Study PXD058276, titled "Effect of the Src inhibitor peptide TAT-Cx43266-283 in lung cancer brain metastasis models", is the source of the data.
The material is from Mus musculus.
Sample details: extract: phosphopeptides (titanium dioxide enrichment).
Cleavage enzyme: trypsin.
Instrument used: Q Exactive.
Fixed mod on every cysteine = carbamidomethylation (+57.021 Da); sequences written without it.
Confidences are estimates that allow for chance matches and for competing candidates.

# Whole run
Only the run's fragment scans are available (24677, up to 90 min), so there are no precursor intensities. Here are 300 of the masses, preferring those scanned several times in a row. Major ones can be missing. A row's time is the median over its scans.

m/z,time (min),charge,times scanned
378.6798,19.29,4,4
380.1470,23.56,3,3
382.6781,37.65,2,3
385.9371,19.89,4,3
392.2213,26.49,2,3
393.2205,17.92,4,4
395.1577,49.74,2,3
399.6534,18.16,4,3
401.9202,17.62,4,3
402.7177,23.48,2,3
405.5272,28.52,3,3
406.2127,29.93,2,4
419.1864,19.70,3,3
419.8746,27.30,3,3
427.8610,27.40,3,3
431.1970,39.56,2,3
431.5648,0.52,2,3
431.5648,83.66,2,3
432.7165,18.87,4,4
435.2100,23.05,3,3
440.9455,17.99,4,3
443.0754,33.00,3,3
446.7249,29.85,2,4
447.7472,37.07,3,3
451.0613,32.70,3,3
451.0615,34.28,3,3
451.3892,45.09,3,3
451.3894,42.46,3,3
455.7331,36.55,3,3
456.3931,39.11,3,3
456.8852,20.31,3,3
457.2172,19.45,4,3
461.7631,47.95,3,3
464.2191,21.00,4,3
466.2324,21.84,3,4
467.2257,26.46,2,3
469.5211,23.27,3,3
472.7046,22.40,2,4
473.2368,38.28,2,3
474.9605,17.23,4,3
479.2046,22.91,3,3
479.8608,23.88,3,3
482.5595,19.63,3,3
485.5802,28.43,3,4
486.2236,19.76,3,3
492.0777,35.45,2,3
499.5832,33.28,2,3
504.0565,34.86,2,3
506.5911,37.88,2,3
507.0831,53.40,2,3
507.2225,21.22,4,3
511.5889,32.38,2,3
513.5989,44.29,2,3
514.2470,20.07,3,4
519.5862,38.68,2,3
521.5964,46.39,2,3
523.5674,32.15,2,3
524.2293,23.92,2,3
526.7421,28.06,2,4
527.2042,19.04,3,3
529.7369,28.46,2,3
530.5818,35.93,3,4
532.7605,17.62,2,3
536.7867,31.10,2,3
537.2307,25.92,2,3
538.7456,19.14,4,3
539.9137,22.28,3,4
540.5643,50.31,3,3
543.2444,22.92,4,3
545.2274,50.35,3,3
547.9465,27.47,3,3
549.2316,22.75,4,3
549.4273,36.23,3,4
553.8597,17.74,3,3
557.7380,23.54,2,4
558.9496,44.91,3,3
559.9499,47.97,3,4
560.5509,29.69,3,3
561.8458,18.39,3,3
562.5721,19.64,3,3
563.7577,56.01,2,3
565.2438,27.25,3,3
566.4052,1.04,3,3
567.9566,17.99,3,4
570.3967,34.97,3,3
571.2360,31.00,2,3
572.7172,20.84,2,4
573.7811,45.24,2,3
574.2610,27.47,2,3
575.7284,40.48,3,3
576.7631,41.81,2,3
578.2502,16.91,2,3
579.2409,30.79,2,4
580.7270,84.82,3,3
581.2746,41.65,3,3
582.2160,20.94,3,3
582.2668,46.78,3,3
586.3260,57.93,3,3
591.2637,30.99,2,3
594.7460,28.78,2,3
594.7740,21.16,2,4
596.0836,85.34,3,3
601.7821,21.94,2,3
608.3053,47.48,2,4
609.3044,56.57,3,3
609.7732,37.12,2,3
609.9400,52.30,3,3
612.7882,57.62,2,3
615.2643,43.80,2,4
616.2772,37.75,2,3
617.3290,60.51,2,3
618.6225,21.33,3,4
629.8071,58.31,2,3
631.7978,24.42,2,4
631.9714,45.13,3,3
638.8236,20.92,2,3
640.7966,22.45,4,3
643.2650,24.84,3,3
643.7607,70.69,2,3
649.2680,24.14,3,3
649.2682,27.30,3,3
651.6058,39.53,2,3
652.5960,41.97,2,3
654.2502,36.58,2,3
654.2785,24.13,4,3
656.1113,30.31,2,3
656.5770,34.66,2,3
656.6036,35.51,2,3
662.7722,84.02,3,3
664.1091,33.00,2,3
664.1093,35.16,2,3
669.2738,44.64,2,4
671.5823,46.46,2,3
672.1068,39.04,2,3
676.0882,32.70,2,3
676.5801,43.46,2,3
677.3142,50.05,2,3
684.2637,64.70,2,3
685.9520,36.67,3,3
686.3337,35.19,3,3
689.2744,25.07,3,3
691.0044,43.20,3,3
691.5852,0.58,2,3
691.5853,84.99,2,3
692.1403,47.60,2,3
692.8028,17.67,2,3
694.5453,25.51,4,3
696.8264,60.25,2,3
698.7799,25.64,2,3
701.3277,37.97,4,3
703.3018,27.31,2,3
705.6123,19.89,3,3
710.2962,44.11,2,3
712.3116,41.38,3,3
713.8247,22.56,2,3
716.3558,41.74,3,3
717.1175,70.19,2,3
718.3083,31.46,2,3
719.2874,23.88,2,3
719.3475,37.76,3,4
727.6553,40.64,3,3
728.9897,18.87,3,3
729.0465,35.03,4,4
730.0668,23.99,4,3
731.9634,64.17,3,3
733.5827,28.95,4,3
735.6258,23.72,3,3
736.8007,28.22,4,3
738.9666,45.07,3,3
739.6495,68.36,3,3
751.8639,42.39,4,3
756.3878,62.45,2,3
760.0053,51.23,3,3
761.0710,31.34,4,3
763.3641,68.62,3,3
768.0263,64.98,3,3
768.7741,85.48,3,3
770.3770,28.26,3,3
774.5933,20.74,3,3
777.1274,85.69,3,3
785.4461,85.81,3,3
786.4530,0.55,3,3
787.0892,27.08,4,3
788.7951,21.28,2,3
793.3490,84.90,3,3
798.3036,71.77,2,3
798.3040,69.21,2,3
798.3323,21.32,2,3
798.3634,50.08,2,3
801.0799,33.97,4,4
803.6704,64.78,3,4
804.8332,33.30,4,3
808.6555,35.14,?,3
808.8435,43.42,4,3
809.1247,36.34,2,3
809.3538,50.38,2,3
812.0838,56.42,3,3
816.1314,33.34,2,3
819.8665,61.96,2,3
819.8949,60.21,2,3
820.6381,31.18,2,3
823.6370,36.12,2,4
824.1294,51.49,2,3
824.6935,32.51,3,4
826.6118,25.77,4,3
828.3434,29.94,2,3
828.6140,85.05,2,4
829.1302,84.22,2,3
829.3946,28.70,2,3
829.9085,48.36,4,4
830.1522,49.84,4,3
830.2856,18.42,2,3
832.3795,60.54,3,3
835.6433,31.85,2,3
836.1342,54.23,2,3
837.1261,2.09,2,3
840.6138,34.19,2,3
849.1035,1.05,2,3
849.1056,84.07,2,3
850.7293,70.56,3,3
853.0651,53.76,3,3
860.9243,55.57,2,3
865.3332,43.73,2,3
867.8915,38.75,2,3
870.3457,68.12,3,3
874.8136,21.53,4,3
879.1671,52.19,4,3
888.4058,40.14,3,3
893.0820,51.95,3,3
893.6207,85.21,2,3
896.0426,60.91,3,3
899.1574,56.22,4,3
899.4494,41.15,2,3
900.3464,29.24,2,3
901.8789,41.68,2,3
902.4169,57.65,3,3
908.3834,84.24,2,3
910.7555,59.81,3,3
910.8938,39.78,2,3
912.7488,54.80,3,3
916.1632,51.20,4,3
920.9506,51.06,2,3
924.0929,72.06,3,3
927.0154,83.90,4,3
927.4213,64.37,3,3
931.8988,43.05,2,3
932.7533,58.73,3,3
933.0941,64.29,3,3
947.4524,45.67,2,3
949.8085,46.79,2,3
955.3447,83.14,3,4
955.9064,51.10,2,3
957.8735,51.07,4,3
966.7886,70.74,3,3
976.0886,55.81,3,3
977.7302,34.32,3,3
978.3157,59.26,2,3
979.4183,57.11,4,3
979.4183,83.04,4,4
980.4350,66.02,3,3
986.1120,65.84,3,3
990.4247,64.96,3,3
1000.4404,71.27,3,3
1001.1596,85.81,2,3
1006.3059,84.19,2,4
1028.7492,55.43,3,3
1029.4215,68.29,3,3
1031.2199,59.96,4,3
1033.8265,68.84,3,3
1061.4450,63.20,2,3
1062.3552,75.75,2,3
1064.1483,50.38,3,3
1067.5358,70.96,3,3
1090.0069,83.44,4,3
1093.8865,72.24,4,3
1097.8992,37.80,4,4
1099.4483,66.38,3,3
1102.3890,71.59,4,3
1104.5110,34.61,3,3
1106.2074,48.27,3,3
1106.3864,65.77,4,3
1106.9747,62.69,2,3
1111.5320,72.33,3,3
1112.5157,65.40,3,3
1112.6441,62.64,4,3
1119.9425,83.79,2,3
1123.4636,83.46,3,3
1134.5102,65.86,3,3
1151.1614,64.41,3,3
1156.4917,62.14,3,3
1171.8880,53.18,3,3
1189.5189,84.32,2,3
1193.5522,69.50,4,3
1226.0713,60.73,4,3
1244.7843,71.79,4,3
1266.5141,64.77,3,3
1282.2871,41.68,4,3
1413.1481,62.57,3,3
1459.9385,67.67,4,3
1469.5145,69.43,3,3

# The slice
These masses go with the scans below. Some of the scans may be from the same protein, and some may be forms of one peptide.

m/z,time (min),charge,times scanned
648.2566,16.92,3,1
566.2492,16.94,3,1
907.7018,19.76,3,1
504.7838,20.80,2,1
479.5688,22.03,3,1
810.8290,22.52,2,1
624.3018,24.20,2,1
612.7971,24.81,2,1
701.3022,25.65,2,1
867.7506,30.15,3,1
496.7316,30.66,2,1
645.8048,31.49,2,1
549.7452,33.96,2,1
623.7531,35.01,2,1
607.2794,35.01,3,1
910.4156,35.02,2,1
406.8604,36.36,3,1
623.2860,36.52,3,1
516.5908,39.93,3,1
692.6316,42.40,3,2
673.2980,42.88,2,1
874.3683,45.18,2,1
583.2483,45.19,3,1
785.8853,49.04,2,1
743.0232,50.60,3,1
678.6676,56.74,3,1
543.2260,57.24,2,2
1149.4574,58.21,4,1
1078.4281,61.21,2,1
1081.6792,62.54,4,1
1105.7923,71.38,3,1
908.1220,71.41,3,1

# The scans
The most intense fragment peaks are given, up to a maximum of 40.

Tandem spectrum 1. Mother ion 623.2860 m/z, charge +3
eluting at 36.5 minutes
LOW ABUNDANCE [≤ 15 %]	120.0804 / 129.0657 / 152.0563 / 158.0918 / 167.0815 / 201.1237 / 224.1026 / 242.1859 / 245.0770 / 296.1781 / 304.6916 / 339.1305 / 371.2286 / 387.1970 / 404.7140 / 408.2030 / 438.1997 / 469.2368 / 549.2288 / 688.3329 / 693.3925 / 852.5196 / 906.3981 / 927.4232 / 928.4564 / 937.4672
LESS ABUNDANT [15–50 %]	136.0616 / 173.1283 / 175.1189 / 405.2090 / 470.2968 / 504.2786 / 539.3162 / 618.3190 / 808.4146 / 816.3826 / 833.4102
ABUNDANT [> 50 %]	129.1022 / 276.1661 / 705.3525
Top candidate: KLEVS[Phospho]PGDEQSNVETR, high
Marked peaks:
175.12,y1
276.17,y2
405.21,y3
504.28,y4
618.32,y5
705.35,y6
833.41,y7
242.19,b2
371.23,b3
470.30,b4
906.40,b8
158.09,y1-NH3
387.20,y3-H2O
816.38,y7-NH3
408.20,y7-H2O²⁺
539.32,b5-H3PO4
693.39,b7-H3PO4
808.41,b8-H3PO4
404.71,b8-H3PO4²⁺
937.47,b9-H3PO4
469.24,b9-H3PO4²⁺
245.08,internal DE

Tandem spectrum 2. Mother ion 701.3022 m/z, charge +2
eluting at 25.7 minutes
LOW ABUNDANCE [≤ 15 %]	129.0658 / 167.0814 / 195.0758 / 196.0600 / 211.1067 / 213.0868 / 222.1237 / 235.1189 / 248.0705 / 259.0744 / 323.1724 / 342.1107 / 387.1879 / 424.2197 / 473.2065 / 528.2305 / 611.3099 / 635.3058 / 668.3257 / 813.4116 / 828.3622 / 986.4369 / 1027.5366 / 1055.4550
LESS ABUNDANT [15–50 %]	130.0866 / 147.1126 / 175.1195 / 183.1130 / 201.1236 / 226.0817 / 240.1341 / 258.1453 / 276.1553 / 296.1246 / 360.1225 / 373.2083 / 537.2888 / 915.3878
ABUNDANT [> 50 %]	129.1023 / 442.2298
Top candidate: unknown

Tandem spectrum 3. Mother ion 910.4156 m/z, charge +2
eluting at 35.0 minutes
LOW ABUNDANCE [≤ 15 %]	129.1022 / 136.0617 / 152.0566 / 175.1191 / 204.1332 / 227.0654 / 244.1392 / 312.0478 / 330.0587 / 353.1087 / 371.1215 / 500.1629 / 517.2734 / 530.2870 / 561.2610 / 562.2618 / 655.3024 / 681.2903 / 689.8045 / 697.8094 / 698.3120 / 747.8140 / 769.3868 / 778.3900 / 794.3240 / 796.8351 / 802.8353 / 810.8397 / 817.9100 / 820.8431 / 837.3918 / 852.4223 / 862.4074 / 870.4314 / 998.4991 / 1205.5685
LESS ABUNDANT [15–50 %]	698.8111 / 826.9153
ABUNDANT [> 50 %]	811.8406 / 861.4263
Top candidate: S[Phospho]PSWQRPNQAAPSTGR, fairly high
Marked peaks:
175.12,y1
517.27,y5
998.50,y10
778.39,y14²⁺
826.92,y15²⁺
817.91,y15-H2O²⁺
861.43,p-H3PO4²⁺

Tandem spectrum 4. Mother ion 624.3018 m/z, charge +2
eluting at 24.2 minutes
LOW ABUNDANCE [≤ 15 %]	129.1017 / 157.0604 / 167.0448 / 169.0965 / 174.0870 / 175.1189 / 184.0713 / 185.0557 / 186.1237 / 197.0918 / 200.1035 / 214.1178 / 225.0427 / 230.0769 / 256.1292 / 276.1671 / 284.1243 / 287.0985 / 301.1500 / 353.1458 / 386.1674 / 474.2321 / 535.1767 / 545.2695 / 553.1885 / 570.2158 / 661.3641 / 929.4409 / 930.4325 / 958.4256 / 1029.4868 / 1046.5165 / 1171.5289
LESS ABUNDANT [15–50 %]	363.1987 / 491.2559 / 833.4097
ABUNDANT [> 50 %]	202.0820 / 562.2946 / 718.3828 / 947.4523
Top candidate: SNVNDGVAQSTR, high
Marked peaks:
175.12,y1
276.17,y2
363.20,y3
491.26,y4
562.29,y5
661.36,y6
718.38,y7
833.41,y8
947.45,y9
474.23,y9²⁺
1046.52,y10
202.08,b2
301.15,b3
545.27,y5-NH3
929.44,y9-H2O
930.43,y9-NH3
1029.49,y10-NH3
184.07,b2-H2O
185.06,b2-NH3
284.12,b3-NH3
570.22,b6-NH3
174.09,a2
186.12,internal NV-CO
200.10,internal AQ
214.12,internal NV
230.08,internal ND
287.10,internal NDG
386.17,internal VNDG

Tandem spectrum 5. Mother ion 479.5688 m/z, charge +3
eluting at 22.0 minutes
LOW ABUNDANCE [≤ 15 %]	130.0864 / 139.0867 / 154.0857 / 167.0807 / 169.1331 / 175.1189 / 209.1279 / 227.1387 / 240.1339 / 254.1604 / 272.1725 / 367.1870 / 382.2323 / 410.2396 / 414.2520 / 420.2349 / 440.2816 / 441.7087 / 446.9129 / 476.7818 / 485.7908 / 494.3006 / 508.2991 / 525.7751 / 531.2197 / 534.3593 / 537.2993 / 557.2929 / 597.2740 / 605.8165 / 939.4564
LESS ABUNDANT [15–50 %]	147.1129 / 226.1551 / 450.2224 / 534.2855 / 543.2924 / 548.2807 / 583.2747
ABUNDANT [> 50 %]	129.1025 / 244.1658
Top candidate: KM[Oxidation]DKT[Phospho]PPWLPK, low
Marked peaks:
147.11,y1
244.17,y2
272.17,y4²⁺
597.27,b9²⁺
129.10,y1-H2O
130.09,y1-NH3
226.16,y2-H2O
227.14,y2-NH3
605.82,y10-H3PO4²⁺
548.28,b9-H3PO4²⁺
446.91,p-H3PO4³⁺

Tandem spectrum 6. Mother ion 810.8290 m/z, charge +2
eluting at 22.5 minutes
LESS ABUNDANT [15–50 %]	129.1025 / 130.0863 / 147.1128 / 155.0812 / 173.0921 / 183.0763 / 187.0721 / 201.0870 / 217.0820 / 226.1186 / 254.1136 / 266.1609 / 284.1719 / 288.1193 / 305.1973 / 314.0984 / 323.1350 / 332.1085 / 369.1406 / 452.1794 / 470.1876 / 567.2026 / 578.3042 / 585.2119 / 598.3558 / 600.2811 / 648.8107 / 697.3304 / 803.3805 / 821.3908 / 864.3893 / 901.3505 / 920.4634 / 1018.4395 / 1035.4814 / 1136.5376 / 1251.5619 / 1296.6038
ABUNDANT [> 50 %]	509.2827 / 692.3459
Top candidate: EAADTDVENS[Phospho]PQHK, high
Marked peaks:
147.11,y1
284.17,y2
509.28,y4
1018.44,y8
201.09,b2
129.10,y1-H2O
130.09,y1-NH3
266.16,y2-H2O
578.30,y5-H3PO4
692.35,y6-H3PO4
821.39,y7-H3PO4
901.35,y7-H2O
920.46,y8-H3PO4
1035.48,y9-H3PO4
1136.54,y10-H3PO4
1251.56,y11-H3PO4
183.08,b2-H2O
254.11,b3-H2O
369.14,b4-H2O
470.19,b5-H2O
585.21,b6-H2O
173.09,a2
187.07,internal AD
217.08,internal DT
226.12,internal PQ
288.12,internal ADT
314.10,internal DTD-H2O
332.11,internal DTD

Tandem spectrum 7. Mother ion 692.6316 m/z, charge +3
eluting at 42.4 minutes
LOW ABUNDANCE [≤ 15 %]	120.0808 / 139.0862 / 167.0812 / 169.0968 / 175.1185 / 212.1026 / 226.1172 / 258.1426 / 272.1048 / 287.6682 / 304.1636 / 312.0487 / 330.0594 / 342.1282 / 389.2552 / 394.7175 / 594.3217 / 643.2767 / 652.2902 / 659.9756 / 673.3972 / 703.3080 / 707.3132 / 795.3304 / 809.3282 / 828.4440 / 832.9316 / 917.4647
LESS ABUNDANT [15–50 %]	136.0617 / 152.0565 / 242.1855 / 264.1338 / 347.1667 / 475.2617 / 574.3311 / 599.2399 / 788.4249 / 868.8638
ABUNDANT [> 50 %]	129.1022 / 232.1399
Top candidate: LKFS[Phospho]DDEDEEDVVKDGR, high
Marked peaks:
175.12,y1
232.14,y2
347.17,y3
475.26,y4
574.33,y5
287.67,y5²⁺
673.40,y6
788.42,y7
394.72,y7²⁺
917.46,y8
703.31,y12²⁺
242.19,b2
389.26,b3
795.33,y14-H3PO4²⁺
868.86,y15-H3PO4²⁺
659.98,p-H3PO4³⁺
120.08,F immonium

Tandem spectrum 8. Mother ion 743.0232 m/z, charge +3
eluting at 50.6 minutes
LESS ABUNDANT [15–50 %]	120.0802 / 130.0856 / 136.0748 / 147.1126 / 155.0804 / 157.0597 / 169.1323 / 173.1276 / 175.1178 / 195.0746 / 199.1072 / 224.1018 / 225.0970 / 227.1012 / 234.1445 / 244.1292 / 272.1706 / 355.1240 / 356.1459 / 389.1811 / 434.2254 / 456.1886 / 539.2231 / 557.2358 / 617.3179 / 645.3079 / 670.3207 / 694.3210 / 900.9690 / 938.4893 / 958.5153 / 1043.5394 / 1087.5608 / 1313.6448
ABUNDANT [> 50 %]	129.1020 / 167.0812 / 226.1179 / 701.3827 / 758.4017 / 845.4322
Top candidate: SS[Phospho]PYGTLKPEEISGPGLAESK, medium / S[Phospho]SPYGTLKPEEISGPGLAESK, very low
The peaks do not settle the modification site.
Marked peaks, assuming the first:
147.11,y1
234.14,y2
434.23,y4
701.38,y7
758.40,y8
845.43,y9
958.52,y10
1087.56,y11
1313.64,y13
938.49,y18²⁺
129.10,y1-H2O
130.09,y1-NH3
157.06,b2-H3PO4
356.15,internal PEE
136.07,Y immonium

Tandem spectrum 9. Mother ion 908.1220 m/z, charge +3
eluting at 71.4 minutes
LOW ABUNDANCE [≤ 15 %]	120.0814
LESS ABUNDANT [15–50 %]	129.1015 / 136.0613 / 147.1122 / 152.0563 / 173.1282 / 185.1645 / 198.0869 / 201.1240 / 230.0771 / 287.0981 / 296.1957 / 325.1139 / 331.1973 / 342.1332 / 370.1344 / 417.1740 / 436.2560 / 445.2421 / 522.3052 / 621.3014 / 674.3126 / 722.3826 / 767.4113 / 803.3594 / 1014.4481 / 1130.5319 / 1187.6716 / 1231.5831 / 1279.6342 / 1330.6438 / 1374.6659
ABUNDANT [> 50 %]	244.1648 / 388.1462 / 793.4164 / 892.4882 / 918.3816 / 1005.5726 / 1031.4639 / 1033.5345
Top candidate: DNGTPPLQSQAAVIVTVLDENDNSPK, high
Marked peaks:
147.11,y1
244.16,y2
331.20,y3
445.24,y4
674.31,y6
803.36,y7
918.38,y8
1031.46,y9
1130.53,y10
1231.58,y11
1330.64,y12
722.38,y13²⁺
230.08,b2
287.10,b3
388.15,b4
1279.63,b13
129.10,y1-H2O
1014.45,y9-NH3
370.13,b4-H2O
173.13,internal VT-CO
201.12,internal VT
436.26,internal PPLQ

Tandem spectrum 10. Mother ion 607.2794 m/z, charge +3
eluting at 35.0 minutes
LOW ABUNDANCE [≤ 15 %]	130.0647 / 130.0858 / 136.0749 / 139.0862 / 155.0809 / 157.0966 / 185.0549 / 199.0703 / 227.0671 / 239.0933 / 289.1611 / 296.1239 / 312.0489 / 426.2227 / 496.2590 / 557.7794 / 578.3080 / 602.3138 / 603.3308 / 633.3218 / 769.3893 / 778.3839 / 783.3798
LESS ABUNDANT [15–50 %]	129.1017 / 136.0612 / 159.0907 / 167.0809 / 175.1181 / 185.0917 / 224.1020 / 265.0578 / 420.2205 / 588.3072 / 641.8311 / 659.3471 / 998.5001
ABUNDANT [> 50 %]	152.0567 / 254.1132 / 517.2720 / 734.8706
Same neutral mass as scan 3, at another charge and at about the same time. Recurring here: that scan's y1, y5, y10 and y14²⁺.
Top candidate: S[Phospho]PSWQRPNQAAPSTGR, fairly high
Marked peaks:
175.12,y1
420.22,y4
517.27,y5
588.31,y6
659.35,y7
998.50,y10
641.83,y12²⁺
734.87,y13²⁺
778.38,y14²⁺
265.06,b2
769.39,y8-H2O
633.32,y12-NH3²⁺
167.08,b2-H3PO4
254.11,b3-H3PO4
157.10,internal PS-CO
185.09,internal PS
496.26,internal QRPN
159.09,W immonium

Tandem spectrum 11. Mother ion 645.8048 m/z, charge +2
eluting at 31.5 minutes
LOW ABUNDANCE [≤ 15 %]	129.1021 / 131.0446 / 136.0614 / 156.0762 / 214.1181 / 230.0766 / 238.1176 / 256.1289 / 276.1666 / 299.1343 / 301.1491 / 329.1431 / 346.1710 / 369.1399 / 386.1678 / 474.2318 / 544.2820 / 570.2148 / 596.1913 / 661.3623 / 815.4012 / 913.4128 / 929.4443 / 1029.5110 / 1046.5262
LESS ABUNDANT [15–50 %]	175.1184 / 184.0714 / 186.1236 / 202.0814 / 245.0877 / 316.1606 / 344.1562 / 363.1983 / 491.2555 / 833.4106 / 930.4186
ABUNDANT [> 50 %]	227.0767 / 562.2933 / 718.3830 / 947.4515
Against scan 4, the neutral mass is about 43.01 Da heavier. Shared peaks include that scan's y4, y5, y6, y7, y8, y9, y9²⁺ and y10. Moved by the same mass: scan 4's b2 to 245.09, b3 to 344.16.
Top candidate: [Carbamyl]-SNVNDGVAQSTR, fairly high
Marked peaks:
175.12,y1
276.17,y2
363.20,y3
491.26,y4
562.29,y5
661.36,y6
718.38,y7
833.41,y8
947.45,y9
474.23,y9²⁺
1046.53,y10
131.04,b1
245.09,b2
344.16,b3
346.17,y3-NH3
544.28,y5-H2O
815.40,y8-H2O
929.44,y9-H2O
930.42,y9-NH3
227.08,b2-H2O
316.16,a3
186.12,internal NV-CO
202.08,internal ND-CO
214.12,internal NV
230.08,internal ND
329.14,internal VND
386.17,internal VNDG

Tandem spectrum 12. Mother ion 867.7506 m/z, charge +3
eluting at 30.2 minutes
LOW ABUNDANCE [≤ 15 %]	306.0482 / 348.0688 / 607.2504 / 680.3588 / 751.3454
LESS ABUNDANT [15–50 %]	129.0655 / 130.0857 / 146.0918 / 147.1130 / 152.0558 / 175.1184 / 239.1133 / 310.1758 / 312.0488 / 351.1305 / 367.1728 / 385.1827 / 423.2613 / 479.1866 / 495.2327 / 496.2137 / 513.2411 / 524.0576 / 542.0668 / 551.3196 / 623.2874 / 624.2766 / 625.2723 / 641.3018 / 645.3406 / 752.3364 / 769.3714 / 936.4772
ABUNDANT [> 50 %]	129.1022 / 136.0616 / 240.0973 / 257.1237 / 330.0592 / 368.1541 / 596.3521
Top candidate: QQQQQQQQQQQQQQQEQLYK, high
Marked peaks:
147.11,y1
310.18,y2
423.26,y3
551.32,y4
680.36,y5
936.48,y7
257.12,b2
385.18,b3
513.24,b4
641.30,b5
129.10,y1-H2O
130.09,y1-NH3
239.11,b2-H2O
240.10,b2-NH3
367.17,b3-H2O
368.15,b3-NH3
495.23,b4-H2O
496.21,b4-NH3
623.29,b5-H2O
624.28,b5-NH3
751.35,b6-H2O
752.34,b6-NH3

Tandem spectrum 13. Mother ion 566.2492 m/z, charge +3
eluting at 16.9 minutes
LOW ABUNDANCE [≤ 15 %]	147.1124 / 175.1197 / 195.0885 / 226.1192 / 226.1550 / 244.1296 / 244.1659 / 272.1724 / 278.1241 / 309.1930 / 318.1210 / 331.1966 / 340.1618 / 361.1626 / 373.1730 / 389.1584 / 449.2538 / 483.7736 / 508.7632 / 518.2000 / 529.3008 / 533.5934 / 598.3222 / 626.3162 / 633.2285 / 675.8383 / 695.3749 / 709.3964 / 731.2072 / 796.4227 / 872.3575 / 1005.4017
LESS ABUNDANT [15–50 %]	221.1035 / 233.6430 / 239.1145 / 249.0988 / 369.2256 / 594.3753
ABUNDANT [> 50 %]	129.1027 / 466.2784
Top candidate: [Gln->pyro-Glu]-QHS[Phospho]AEDKEDKPPPR, high
Marked peaks:
175.12,y1
272.17,y2
369.23,y3
466.28,y4
233.64,y4²⁺
594.38,y5
709.40,y6
483.77,y8²⁺
249.10,b2
731.21,b6
449.25,y4-NH3
675.84,y12-H3PO4²⁺
318.12,b3-H3PO4
389.16,b4-H3PO4
518.20,b5-H3PO4
633.23,b6-H3PO4
1005.40,b9-H3PO4
221.10,a2
533.59,p-H3PO4³⁺
226.16,internal KP
244.13,internal DK
373.17,internal EDK

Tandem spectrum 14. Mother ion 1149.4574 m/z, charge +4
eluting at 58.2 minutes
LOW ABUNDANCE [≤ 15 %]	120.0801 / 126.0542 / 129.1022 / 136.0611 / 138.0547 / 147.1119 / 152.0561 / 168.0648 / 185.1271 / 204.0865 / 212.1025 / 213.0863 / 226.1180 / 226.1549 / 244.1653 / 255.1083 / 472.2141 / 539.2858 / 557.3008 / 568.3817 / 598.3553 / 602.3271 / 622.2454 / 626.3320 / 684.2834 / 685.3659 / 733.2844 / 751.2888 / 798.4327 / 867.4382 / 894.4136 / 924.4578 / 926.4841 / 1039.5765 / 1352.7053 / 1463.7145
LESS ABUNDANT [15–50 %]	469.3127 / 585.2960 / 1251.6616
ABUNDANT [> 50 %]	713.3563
Top candidate: DRAELQPGGPS[Phospho]EDECS[Phospho]DAS[Phospho]VEAAEDCVQTPDIQDDVPKPK, low
Marked peaks:
147.11,y1
244.17,y2
469.31,y4
568.38,y5
798.43,y7
1039.58,y9
1251.66,y11
626.33,y11²⁺
1352.71,y12
472.21,b4
585.30,b5
713.36,b6
867.44,b8
924.46,b9
129.10,y1-H2O
226.15,y2-H2O
255.11,b2-NH3
557.30,a5
685.37,a6
212.10,internal PGG
213.09,internal PD
226.12,internal QP
684.28,internal PDIQDD

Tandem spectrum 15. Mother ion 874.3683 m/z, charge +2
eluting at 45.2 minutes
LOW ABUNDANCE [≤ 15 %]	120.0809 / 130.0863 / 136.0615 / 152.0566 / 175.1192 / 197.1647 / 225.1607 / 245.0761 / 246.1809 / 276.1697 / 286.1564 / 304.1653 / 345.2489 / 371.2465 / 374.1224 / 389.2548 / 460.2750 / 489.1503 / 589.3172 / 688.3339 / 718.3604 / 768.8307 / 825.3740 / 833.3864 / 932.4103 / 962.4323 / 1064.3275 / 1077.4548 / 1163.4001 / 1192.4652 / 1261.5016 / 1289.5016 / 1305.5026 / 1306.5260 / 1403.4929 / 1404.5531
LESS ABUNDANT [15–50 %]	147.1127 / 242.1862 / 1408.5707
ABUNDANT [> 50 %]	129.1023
Against scan 7, the neutral mass is about 328.15 Da lighter. Recurring here: scan 7's b2 and b3. Shifted by that mass: that scan's y4 to 147.11 (y1 here), y5 to 246.18 (y2 here), y6 to 345.25 (y3 here), y7 to 460.28 (y4 here), y8 to 589.32 (y5 here).
Top candidate: LKFS[Phospho]DDEDEEDVVK, high
Marked peaks:
147.11,y1
246.18,y2
345.25,y3
460.28,y4
589.32,y5
718.36,y6
833.39,y7
962.43,y8
1077.45,y9
242.19,b2
389.25,b3
1403.49,b11
129.10,y1-H2O
130.09,y1-NH3
1261.50,y11-H3PO4
1408.57,y12-H3PO4
768.83,y13-H3PO4²⁺
225.16,b2-NH3
371.25,b3-H2O
688.33,b6-H3PO4
1305.50,b11-H3PO4
825.37,p-H3PO4²⁺
245.08,internal DE
276.17,internal KF
120.08,F immonium

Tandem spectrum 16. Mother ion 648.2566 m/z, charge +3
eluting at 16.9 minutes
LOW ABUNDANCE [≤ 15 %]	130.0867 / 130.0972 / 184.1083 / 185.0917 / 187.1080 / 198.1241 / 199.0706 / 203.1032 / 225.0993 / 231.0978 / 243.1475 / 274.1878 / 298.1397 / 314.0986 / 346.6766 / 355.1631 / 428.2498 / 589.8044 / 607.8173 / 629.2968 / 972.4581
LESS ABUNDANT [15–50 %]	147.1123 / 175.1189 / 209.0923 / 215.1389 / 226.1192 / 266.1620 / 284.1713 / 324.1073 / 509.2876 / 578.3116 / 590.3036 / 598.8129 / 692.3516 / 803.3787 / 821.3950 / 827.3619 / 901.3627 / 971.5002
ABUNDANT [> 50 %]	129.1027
Against scan 6, the neutral mass is about 322.10 Da heavier. Recurring here: that scan's y1, y2 and y4.
Top candidate: NKEAADT[Phospho]DVENS[Phospho]PQHK, high
Marked peaks:
147.11,y1
284.17,y2
509.29,y4
243.15,b2
629.30,b6
129.10,y1-H2O
130.09,y1-NH3
266.16,y2-H2O
578.31,y5-H3PO4
692.35,y6-H3PO4
346.68,y6-H3PO4²⁺
821.40,y7-H3PO4
901.36,y7-H2O
226.12,b2-NH3
355.16,b3-NH3
827.36,b8-H3PO4

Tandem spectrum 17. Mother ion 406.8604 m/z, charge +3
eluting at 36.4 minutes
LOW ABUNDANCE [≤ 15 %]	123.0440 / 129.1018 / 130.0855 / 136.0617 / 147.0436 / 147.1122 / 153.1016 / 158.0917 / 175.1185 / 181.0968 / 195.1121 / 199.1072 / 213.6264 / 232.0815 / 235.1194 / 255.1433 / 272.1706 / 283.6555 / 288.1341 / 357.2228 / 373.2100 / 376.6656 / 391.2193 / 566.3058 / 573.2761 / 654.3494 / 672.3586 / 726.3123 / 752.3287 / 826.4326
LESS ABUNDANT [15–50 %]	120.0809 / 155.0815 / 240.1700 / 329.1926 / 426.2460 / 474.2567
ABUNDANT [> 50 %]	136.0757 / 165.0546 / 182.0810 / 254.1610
Top candidate: no confident match

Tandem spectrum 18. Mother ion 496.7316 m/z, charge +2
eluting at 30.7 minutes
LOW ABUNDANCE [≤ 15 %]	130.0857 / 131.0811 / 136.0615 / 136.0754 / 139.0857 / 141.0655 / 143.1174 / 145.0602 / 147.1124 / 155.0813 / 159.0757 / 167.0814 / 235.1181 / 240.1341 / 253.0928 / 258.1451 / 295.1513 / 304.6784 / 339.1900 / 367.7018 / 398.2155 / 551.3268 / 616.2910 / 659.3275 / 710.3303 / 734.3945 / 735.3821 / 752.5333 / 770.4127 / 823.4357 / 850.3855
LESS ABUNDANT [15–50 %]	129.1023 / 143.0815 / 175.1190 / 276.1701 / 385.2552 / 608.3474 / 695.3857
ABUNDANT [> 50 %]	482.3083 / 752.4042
Top candidate: AAGSGS[Phospho]PPLR, high
Marked peaks:
175.12,y1
385.26,y3
482.31,y4
850.39,y8
143.08,b2
551.33,y5-H3PO4
276.17,y5-H3PO4²⁺
608.35,y6-H3PO4
304.68,y6-H3PO4²⁺
695.39,y7-H3PO4
752.40,y8-H3PO4
823.44,y9-H3PO4
145.06,internal GS

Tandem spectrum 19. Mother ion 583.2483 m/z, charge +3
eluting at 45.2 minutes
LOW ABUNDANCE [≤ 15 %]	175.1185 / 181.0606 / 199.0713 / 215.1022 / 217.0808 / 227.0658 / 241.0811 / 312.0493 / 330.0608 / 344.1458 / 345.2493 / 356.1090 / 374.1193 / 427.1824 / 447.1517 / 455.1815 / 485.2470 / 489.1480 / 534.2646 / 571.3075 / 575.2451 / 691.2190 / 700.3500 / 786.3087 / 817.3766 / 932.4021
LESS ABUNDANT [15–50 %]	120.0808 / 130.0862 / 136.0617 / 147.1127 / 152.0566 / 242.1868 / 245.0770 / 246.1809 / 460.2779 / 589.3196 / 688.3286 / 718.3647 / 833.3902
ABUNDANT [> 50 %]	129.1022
The same neutral mass as scan 15, in a different charge state and at about the same time. Recurring here: that scan's b2, y1, y2, y3, y4, y5, y6 and y7.
Top candidate: LKFS[Phospho]DDEDEEDVVK, high
Marked peaks:
147.11,y1
246.18,y2
345.25,y3
460.28,y4
589.32,y5
718.36,y6
833.39,y7
242.19,b2
786.31,b6
129.10,y1-H2O
130.09,y1-NH3
571.31,y5-H2O
700.35,y6-H2O
688.33,b6-H3PO4
817.38,b7-H3PO4
932.40,b8-H3PO4
215.10,internal DV
217.08,internal DE-CO
227.07,internal DE-H2O
245.08,internal DE
344.15,internal EDV
356.11,internal EDE-H2O
374.12,internal EDE
489.15,internal DEDE
120.08,F immonium

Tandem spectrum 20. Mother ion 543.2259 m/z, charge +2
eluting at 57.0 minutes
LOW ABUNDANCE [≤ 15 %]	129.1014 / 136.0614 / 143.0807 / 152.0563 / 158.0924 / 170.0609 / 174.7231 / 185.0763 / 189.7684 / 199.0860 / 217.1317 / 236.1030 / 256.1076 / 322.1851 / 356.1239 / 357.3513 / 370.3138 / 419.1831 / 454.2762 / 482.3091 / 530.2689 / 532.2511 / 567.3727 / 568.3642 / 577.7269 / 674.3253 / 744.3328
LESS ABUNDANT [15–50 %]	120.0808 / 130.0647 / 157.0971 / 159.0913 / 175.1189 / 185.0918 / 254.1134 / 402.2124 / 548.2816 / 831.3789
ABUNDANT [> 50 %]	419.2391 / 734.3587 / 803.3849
Top candidate: SPS[Phospho]WEPFR, high
Marked peaks:
175.12,y1
322.19,y2
419.24,y3
548.28,y4
734.36,y5
185.09,b2
158.09,y1-NH3
402.21,y3-NH3
530.27,y4-H2O
803.38,y6-H3PO4
254.11,b3-H3PO4
157.10,a2
120.08,F immonium
159.09,W immonium

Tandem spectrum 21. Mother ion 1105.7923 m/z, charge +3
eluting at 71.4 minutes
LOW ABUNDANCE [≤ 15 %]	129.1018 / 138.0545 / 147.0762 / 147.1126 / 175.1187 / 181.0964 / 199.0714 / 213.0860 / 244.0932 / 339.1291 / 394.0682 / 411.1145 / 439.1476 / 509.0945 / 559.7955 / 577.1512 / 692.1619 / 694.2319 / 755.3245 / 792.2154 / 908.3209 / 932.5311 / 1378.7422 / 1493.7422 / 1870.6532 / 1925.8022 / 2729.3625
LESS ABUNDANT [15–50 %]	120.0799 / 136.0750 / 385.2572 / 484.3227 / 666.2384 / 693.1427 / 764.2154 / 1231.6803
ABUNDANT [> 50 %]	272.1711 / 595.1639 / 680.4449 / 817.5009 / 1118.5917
Top candidate: QDS[Phospho]DS[Phospho]DVVDVEDTEQDFIGEDHPVVIPR, low / QDS[Phospho]DSDVVDVEDT[Phospho]EQDFIGEDHPVVIPR, very low / QDSDS[Phospho]DVVDVEDT[Phospho]EQDFIGEDHPVVIPR, very low
The peaks do not settle the modification site.
Marked peaks, assuming the first:
175.12,y1
272.17,y2
385.26,y3
484.32,y4
680.44,y6
817.50,y7
932.53,y8
1118.59,y10
559.80,y10²⁺
1231.68,y11
1378.74,y12
244.09,b2
394.07,b3-NH3
509.09,b4-NH3
120.08,F immonium

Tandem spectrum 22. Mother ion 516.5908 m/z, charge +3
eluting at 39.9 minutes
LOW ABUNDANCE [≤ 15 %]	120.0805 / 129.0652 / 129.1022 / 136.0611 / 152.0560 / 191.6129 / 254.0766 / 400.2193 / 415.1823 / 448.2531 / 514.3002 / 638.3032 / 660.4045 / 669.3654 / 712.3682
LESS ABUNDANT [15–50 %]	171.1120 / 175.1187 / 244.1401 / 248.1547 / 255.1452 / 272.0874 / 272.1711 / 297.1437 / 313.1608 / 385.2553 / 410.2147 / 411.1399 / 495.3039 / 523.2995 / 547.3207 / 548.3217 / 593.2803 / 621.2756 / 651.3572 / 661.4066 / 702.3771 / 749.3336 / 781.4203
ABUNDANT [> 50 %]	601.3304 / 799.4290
Top candidate: SRS[Phospho]PLQPTSEIPR, fairly high
Marked peaks:
175.12,y1
272.17,y2
385.26,y3
514.30,y4
601.33,y5
702.38,y6
799.43,y7
400.22,y7²⁺
244.14,b2
411.14,b3
621.28,b5
749.33,b6
255.15,y2-NH3
781.42,y7-H2O
313.16,b3-H3PO4
410.21,b4-H3PO4
523.30,b5-H3PO4
651.36,b6-H3PO4
415.18,b7-NH3²⁺
593.28,a5

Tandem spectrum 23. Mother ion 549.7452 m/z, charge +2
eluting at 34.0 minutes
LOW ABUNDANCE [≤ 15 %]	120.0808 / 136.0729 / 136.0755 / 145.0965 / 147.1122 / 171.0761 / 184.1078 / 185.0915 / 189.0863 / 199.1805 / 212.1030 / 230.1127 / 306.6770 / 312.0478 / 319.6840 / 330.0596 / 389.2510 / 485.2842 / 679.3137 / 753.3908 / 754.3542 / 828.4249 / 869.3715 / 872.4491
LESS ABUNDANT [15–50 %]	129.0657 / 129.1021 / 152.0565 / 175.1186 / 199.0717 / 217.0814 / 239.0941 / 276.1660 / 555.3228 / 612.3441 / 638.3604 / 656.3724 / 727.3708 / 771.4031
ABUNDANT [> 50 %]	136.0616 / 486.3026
Top candidate: GATDTS[Phospho]PLTR, high
Marked peaks:
175.12,y1
276.17,y2
389.25,y3
486.30,y4
754.35,y6
869.37,y7
129.07,b2
230.11,b3
555.32,y5-H3PO4
656.37,y6-H3PO4
771.40,y7-H3PO4
872.45,y8-H3PO4
212.10,b3-H2O
189.09,internal TD-CO
199.07,internal TD-H2O
217.08,internal TD

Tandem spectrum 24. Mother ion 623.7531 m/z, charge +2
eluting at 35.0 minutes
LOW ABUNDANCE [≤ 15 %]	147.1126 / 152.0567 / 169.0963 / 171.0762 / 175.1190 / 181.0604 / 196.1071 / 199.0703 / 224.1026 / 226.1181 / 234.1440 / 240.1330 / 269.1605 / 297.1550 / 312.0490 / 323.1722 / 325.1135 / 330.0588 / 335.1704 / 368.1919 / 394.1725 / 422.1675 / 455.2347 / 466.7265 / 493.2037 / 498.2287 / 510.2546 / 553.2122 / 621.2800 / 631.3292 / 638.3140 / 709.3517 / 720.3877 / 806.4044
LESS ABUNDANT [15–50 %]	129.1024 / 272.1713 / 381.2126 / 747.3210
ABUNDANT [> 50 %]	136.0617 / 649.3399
Top candidate: ESGS[Phospho]PAQEFSK, fairly high
Marked peaks:
147.11,y1
234.14,y2
381.21,y3
510.25,y4
638.31,y5
709.35,y6
806.40,y7
129.10,y1-H2O
466.73,y9-H3PO4²⁺
199.07,b2-H2O
297.16,internal PAQ

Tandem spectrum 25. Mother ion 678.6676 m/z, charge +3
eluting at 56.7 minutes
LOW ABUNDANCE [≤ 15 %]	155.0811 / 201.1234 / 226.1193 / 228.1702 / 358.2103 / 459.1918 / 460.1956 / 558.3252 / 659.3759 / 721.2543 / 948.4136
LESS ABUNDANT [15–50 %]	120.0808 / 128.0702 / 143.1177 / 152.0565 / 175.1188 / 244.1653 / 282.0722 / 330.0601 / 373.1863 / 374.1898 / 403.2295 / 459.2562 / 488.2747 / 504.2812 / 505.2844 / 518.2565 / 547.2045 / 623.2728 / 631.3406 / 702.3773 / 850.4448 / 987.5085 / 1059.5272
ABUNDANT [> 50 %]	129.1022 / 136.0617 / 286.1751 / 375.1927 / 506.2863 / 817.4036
Top candidate: VKPAGS[Phospho]VNDVGLDALDLDR, high
Marked peaks:
175.12,y1
403.23,y3
518.26,y4
631.34,y5
702.38,y6
817.40,y7
987.51,y9
228.17,b2
948.41,b9
850.44,b9-H3PO4
226.12,internal PAG

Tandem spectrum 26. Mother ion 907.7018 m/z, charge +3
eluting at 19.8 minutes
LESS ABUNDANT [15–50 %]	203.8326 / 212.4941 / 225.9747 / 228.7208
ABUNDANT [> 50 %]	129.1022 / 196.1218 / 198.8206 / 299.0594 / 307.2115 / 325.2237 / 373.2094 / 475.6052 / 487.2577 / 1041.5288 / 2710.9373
Top candidate: KPVKENQSEGKGSDS[Phospho]DS[Phospho]EGDNPEK, very low / KPVKENQSEGKGS[Phospho]DS[Phospho]DSEGDNPEK, very low / KPVKENQS[Phospho]EGKGS[Phospho]DSDSEGDNPEK, very low / KPVKENQSEGKGS[Phospho]DSDS[Phospho]EGDNPEK, very low
The peaks do not settle the modification site.
Marked peaks, assuming the first:
373.21,y3
487.26,y4
325.22,b3
129.10,y1-H2O
307.21,b3-H2O

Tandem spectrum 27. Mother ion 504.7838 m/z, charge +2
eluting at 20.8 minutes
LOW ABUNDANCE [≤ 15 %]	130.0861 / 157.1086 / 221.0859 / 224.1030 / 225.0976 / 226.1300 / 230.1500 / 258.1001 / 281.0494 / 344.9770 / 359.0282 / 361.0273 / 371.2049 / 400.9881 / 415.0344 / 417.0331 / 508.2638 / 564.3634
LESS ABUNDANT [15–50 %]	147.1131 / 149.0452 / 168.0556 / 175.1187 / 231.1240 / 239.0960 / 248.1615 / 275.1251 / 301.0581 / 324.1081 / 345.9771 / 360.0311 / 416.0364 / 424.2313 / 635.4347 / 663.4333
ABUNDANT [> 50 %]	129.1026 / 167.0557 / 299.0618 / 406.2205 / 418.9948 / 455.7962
Top candidate: none found

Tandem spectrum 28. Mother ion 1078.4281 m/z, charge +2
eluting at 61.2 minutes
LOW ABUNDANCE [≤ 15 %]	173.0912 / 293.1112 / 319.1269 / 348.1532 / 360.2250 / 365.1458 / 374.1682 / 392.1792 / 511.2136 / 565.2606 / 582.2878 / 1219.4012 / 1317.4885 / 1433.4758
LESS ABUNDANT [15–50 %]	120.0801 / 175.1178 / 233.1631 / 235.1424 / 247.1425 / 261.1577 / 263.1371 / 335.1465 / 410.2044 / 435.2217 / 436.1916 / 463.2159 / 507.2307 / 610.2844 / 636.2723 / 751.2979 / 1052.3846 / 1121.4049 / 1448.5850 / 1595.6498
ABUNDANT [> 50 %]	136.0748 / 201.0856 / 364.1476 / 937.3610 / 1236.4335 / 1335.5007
Top candidate: AEYVFIVDS[Phospho]DGEDEATCR, high
Marked peaks:
175.12,y1
335.15,y2
436.19,y3
507.23,y4
636.27,y5
751.30,y6
937.36,y8
1052.38,y9
1433.48,y12
201.09,b2
364.15,b3
463.22,b4
610.28,b5
1121.40,y10-H3PO4
1236.43,y11-H3PO4
1335.50,y12-H3PO4
1448.59,y13-H3PO4
1595.65,y14-H3PO4
173.09,a2
435.22,a4
582.29,a5
233.16,internal FI-CO
235.14,internal YV-CO
247.14,internal VF
261.16,internal FI
263.14,internal YV
293.11,internal EY
360.23,internal VFI
374.17,internal EYV-H2O
392.18,internal EYV
410.20,internal YVF
120.08,F immonium
136.07,Y immonium

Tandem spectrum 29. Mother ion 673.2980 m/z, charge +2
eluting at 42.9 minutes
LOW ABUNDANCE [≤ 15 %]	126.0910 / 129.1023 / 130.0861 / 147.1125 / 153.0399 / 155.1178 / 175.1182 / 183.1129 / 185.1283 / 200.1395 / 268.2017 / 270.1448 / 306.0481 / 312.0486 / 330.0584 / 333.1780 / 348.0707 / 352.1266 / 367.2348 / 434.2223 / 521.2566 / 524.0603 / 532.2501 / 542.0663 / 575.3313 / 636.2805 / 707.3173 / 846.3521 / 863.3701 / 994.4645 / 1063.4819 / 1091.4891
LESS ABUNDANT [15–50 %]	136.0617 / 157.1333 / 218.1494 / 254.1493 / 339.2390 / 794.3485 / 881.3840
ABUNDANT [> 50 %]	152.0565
Top candidate: ALS[Phospho]LSSADSTDAK, high
Marked peaks:
147.11,y1
218.15,y2
333.18,y3
434.22,y4
521.26,y5
636.28,y6
707.32,y7
794.35,y8
881.38,y9
994.46,y10
185.13,b2
352.13,b3
129.10,y1-H2O
130.09,y1-NH3
200.14,y2-H2O
863.37,y9-H2O
1063.48,y11-H3PO4
532.25,y11-H3PO4²⁺
254.15,b3-H3PO4
367.23,b4-H3PO4
157.13,a2

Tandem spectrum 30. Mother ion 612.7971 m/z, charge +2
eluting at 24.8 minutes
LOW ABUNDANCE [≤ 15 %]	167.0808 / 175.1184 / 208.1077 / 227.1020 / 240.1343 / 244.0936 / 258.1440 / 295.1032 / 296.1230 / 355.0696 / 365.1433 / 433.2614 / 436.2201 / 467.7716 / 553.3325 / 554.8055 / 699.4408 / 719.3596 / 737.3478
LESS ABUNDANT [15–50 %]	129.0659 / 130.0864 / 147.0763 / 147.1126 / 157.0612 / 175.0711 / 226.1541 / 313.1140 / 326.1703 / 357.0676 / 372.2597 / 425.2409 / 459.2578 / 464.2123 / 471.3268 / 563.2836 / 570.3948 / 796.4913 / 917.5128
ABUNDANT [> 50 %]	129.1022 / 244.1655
Top candidate: SSSS[Phospho]PEVVKPK, fairly high / SSS[Phospho]SPEVVKPK, very low
The peaks do not settle the modification site.
Marked peaks, assuming the first:
147.11,y1
244.17,y2
372.26,y3
471.33,y4
570.39,y5
699.44,y6
796.49,y7
175.07,b2
129.10,y1-H2O
130.09,y1-NH3
226.15,y2-H2O
433.26,y8-H3PO4²⁺
157.06,b2-H2O
244.09,b3-H2O
147.08,a2
227.10,internal PE
326.17,internal PEV
425.24,internal PEVV
553.33,internal PEVVK

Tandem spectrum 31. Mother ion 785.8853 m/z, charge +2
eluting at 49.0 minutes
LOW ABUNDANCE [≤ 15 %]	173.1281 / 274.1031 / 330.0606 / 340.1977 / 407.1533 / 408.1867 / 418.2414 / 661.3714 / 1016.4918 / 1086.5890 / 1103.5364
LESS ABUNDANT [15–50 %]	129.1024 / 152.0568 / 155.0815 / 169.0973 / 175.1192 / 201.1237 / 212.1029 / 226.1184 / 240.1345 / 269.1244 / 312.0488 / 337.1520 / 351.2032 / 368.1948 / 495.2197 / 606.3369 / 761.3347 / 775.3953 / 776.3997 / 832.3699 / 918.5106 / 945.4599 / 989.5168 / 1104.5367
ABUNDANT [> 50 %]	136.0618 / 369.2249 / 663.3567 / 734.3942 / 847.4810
Top candidate: LSEGPAALAGPAS[Phospho]PPR, high
Marked peaks:
175.12,y1
369.22,y3
761.33,y7
832.37,y8
945.46,y9
1016.49,y10
201.12,b2
606.34,y6-H3PO4
663.36,y7-H3PO4
734.39,y8-H3PO4
847.48,y9-H3PO4
918.51,y10-H3PO4
173.13,a2
155.08,internal GP
169.10,internal PA
226.12,internal GPA
240.13,internal PAA
274.10,internal SEG

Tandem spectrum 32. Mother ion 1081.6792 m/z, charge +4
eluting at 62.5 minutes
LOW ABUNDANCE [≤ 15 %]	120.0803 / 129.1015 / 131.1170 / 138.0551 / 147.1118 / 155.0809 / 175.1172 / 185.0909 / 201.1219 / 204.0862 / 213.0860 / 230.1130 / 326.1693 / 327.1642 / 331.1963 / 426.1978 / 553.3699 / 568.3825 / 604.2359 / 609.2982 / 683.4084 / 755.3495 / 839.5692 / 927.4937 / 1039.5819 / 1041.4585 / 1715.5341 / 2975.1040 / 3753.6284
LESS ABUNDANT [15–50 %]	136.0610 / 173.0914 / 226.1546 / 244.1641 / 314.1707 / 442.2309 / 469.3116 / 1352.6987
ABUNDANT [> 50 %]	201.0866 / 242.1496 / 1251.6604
Top candidate: AELQPGGPS[Phospho]EDECS[Phospho]DAS[Phospho]VEAAEDCVQTPDIQDDVPKPK, low
Marked peaks:
147.11,y1
244.16,y2
469.31,y4
568.38,y5
683.41,y6
1039.58,y9
1251.66,y11
1352.70,y12
201.09,b2
314.17,b3
442.23,b4
129.10,y1-H2O
226.15,y2-H2O
1715.53,b15-NH3
2975.10,b27-H3PO4
173.09,a2
155.08,internal PG
185.09,internal PD-CO
213.09,internal PD
230.11,internal QT
242.15,internal LQ
326.17,internal PDI
327.16,internal QTP

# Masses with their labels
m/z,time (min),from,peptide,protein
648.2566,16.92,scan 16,NKEAADT[Phospho]DVENS[Phospho]PQHK,Pinx1
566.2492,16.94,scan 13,[Gln->pyro-Glu]-QHS[Phospho]AEDKEDKPPPR,Prrc2b
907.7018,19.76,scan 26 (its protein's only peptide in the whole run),KPVKENQSEGKGSDS[Phospho]DS[Phospho]EGDNPEK (only a guess),"Vps4a, if the peptide is right (rests on one peptide)"
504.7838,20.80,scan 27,no label,-
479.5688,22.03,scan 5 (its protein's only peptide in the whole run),KM[Oxidation]DKT[Phospho]PPWLPK (only a guess),"Uncharacterized protein (Q9D4S4), if the peptide is right (rests on one peptide)"
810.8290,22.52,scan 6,EAADTDVENS[Phospho]PQHK,Pinx1
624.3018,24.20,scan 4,SNVNDGVAQSTR,Tpi1
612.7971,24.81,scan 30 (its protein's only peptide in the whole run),SSSS[Phospho]PEVVKPK (site uncertain),Jmjd1c (rests on one peptide)
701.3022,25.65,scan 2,no label,-
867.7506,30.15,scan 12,QQQQQQQQQQQQQQQEQLYK,Prrc2b
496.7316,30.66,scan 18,AAGSGS[Phospho]PPLR,Rusc2
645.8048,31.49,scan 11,[Carbamyl]-SNVNDGVAQSTR,Tpi1
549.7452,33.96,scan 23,GATDTS[Phospho]PLTR,Kif21b
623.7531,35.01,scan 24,ESGS[Phospho]PAQEFSK,Prrc2b
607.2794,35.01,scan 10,S[Phospho]PSWQRPNQAAPSTGR,Pdlim5
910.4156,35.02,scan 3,S[Phospho]PSWQRPNQAAPSTGR,Pdlim5
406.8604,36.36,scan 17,no label,-
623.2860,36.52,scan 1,KLEVS[Phospho]PGDEQSNVETR,Gnl3
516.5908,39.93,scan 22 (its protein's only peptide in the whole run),SRS[Phospho]PLQPTSEIPR,Rlim (rests on one peptide)
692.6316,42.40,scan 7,LKFS[Phospho]DDEDEEDVVKDGR,Prrc2b
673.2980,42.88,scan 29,ALS[Phospho]LSSADSTDAK,Prrc2b
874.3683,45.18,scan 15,LKFS[Phospho]DDEDEEDVVK,Prrc2b
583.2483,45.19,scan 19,LKFS[Phospho]DDEDEEDVVK,Prrc2b
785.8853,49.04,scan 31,LSEGPAALAGPAS[Phospho]PPR,Rusc2
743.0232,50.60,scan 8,SS[Phospho]PYGTLKPEEISGPGLAESK (site uncertain),Prrc2b
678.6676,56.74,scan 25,VKPAGS[Phospho]VNDVGLDALDLDR,Evl
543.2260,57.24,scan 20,SPS[Phospho]WEPFR,Hspb1
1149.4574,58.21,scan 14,DRAELQPGGPS[Phospho]EDECS[Phospho]DAS[Phospho]VEAAEDCVQTPDIQDDVPKPK (uncertain),"Pinx1, if the peptide is right"
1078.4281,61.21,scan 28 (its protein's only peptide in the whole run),AEYVFIVDS[Phospho]DGEDEATCR,Mlip (rests on one peptide)
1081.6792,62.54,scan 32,AELQPGGPS[Phospho]EDECS[Phospho]DAS[Phospho]VEAAEDCVQTPDIQDDVPKPK (uncertain),"Pinx1, if the peptide is right"
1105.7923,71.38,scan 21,QDS[Phospho]DS[Phospho]DVVDVEDTEQDFIGEDHPVVIPR (site uncertain),Camsap1
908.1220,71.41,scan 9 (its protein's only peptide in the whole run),DNGTPPLQSQAAVIVTVLDENDNSPK,Pcdh9 (rests on one peptide)

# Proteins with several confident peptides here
- Scans 6 and 16: 2 peptides of PIN2/TERF1-interacting telomerase inhibitor 1 (Pinx1, Q9CZX5). These scans cover residues 222-237 of its 332 residues. Scans 14 and 32 may belong here too.
- Scans 7, 8, 12, 13, 15, 19, 24 and 29: 7 peptides of Protein PRRC2B (Prrc2b, Q7TPM1). These scans cover residues 384-400, 413-425, 477-490, 618-628, 640-659 and 1006-1026 of its 1486 residues.
- Scans 18 and 31: 2 peptides of AP-4 complex accessory subunit RUSC2 (Rusc2, Q80U22). These scans cover residues 522-537 and 552-561 of its 1514 residues.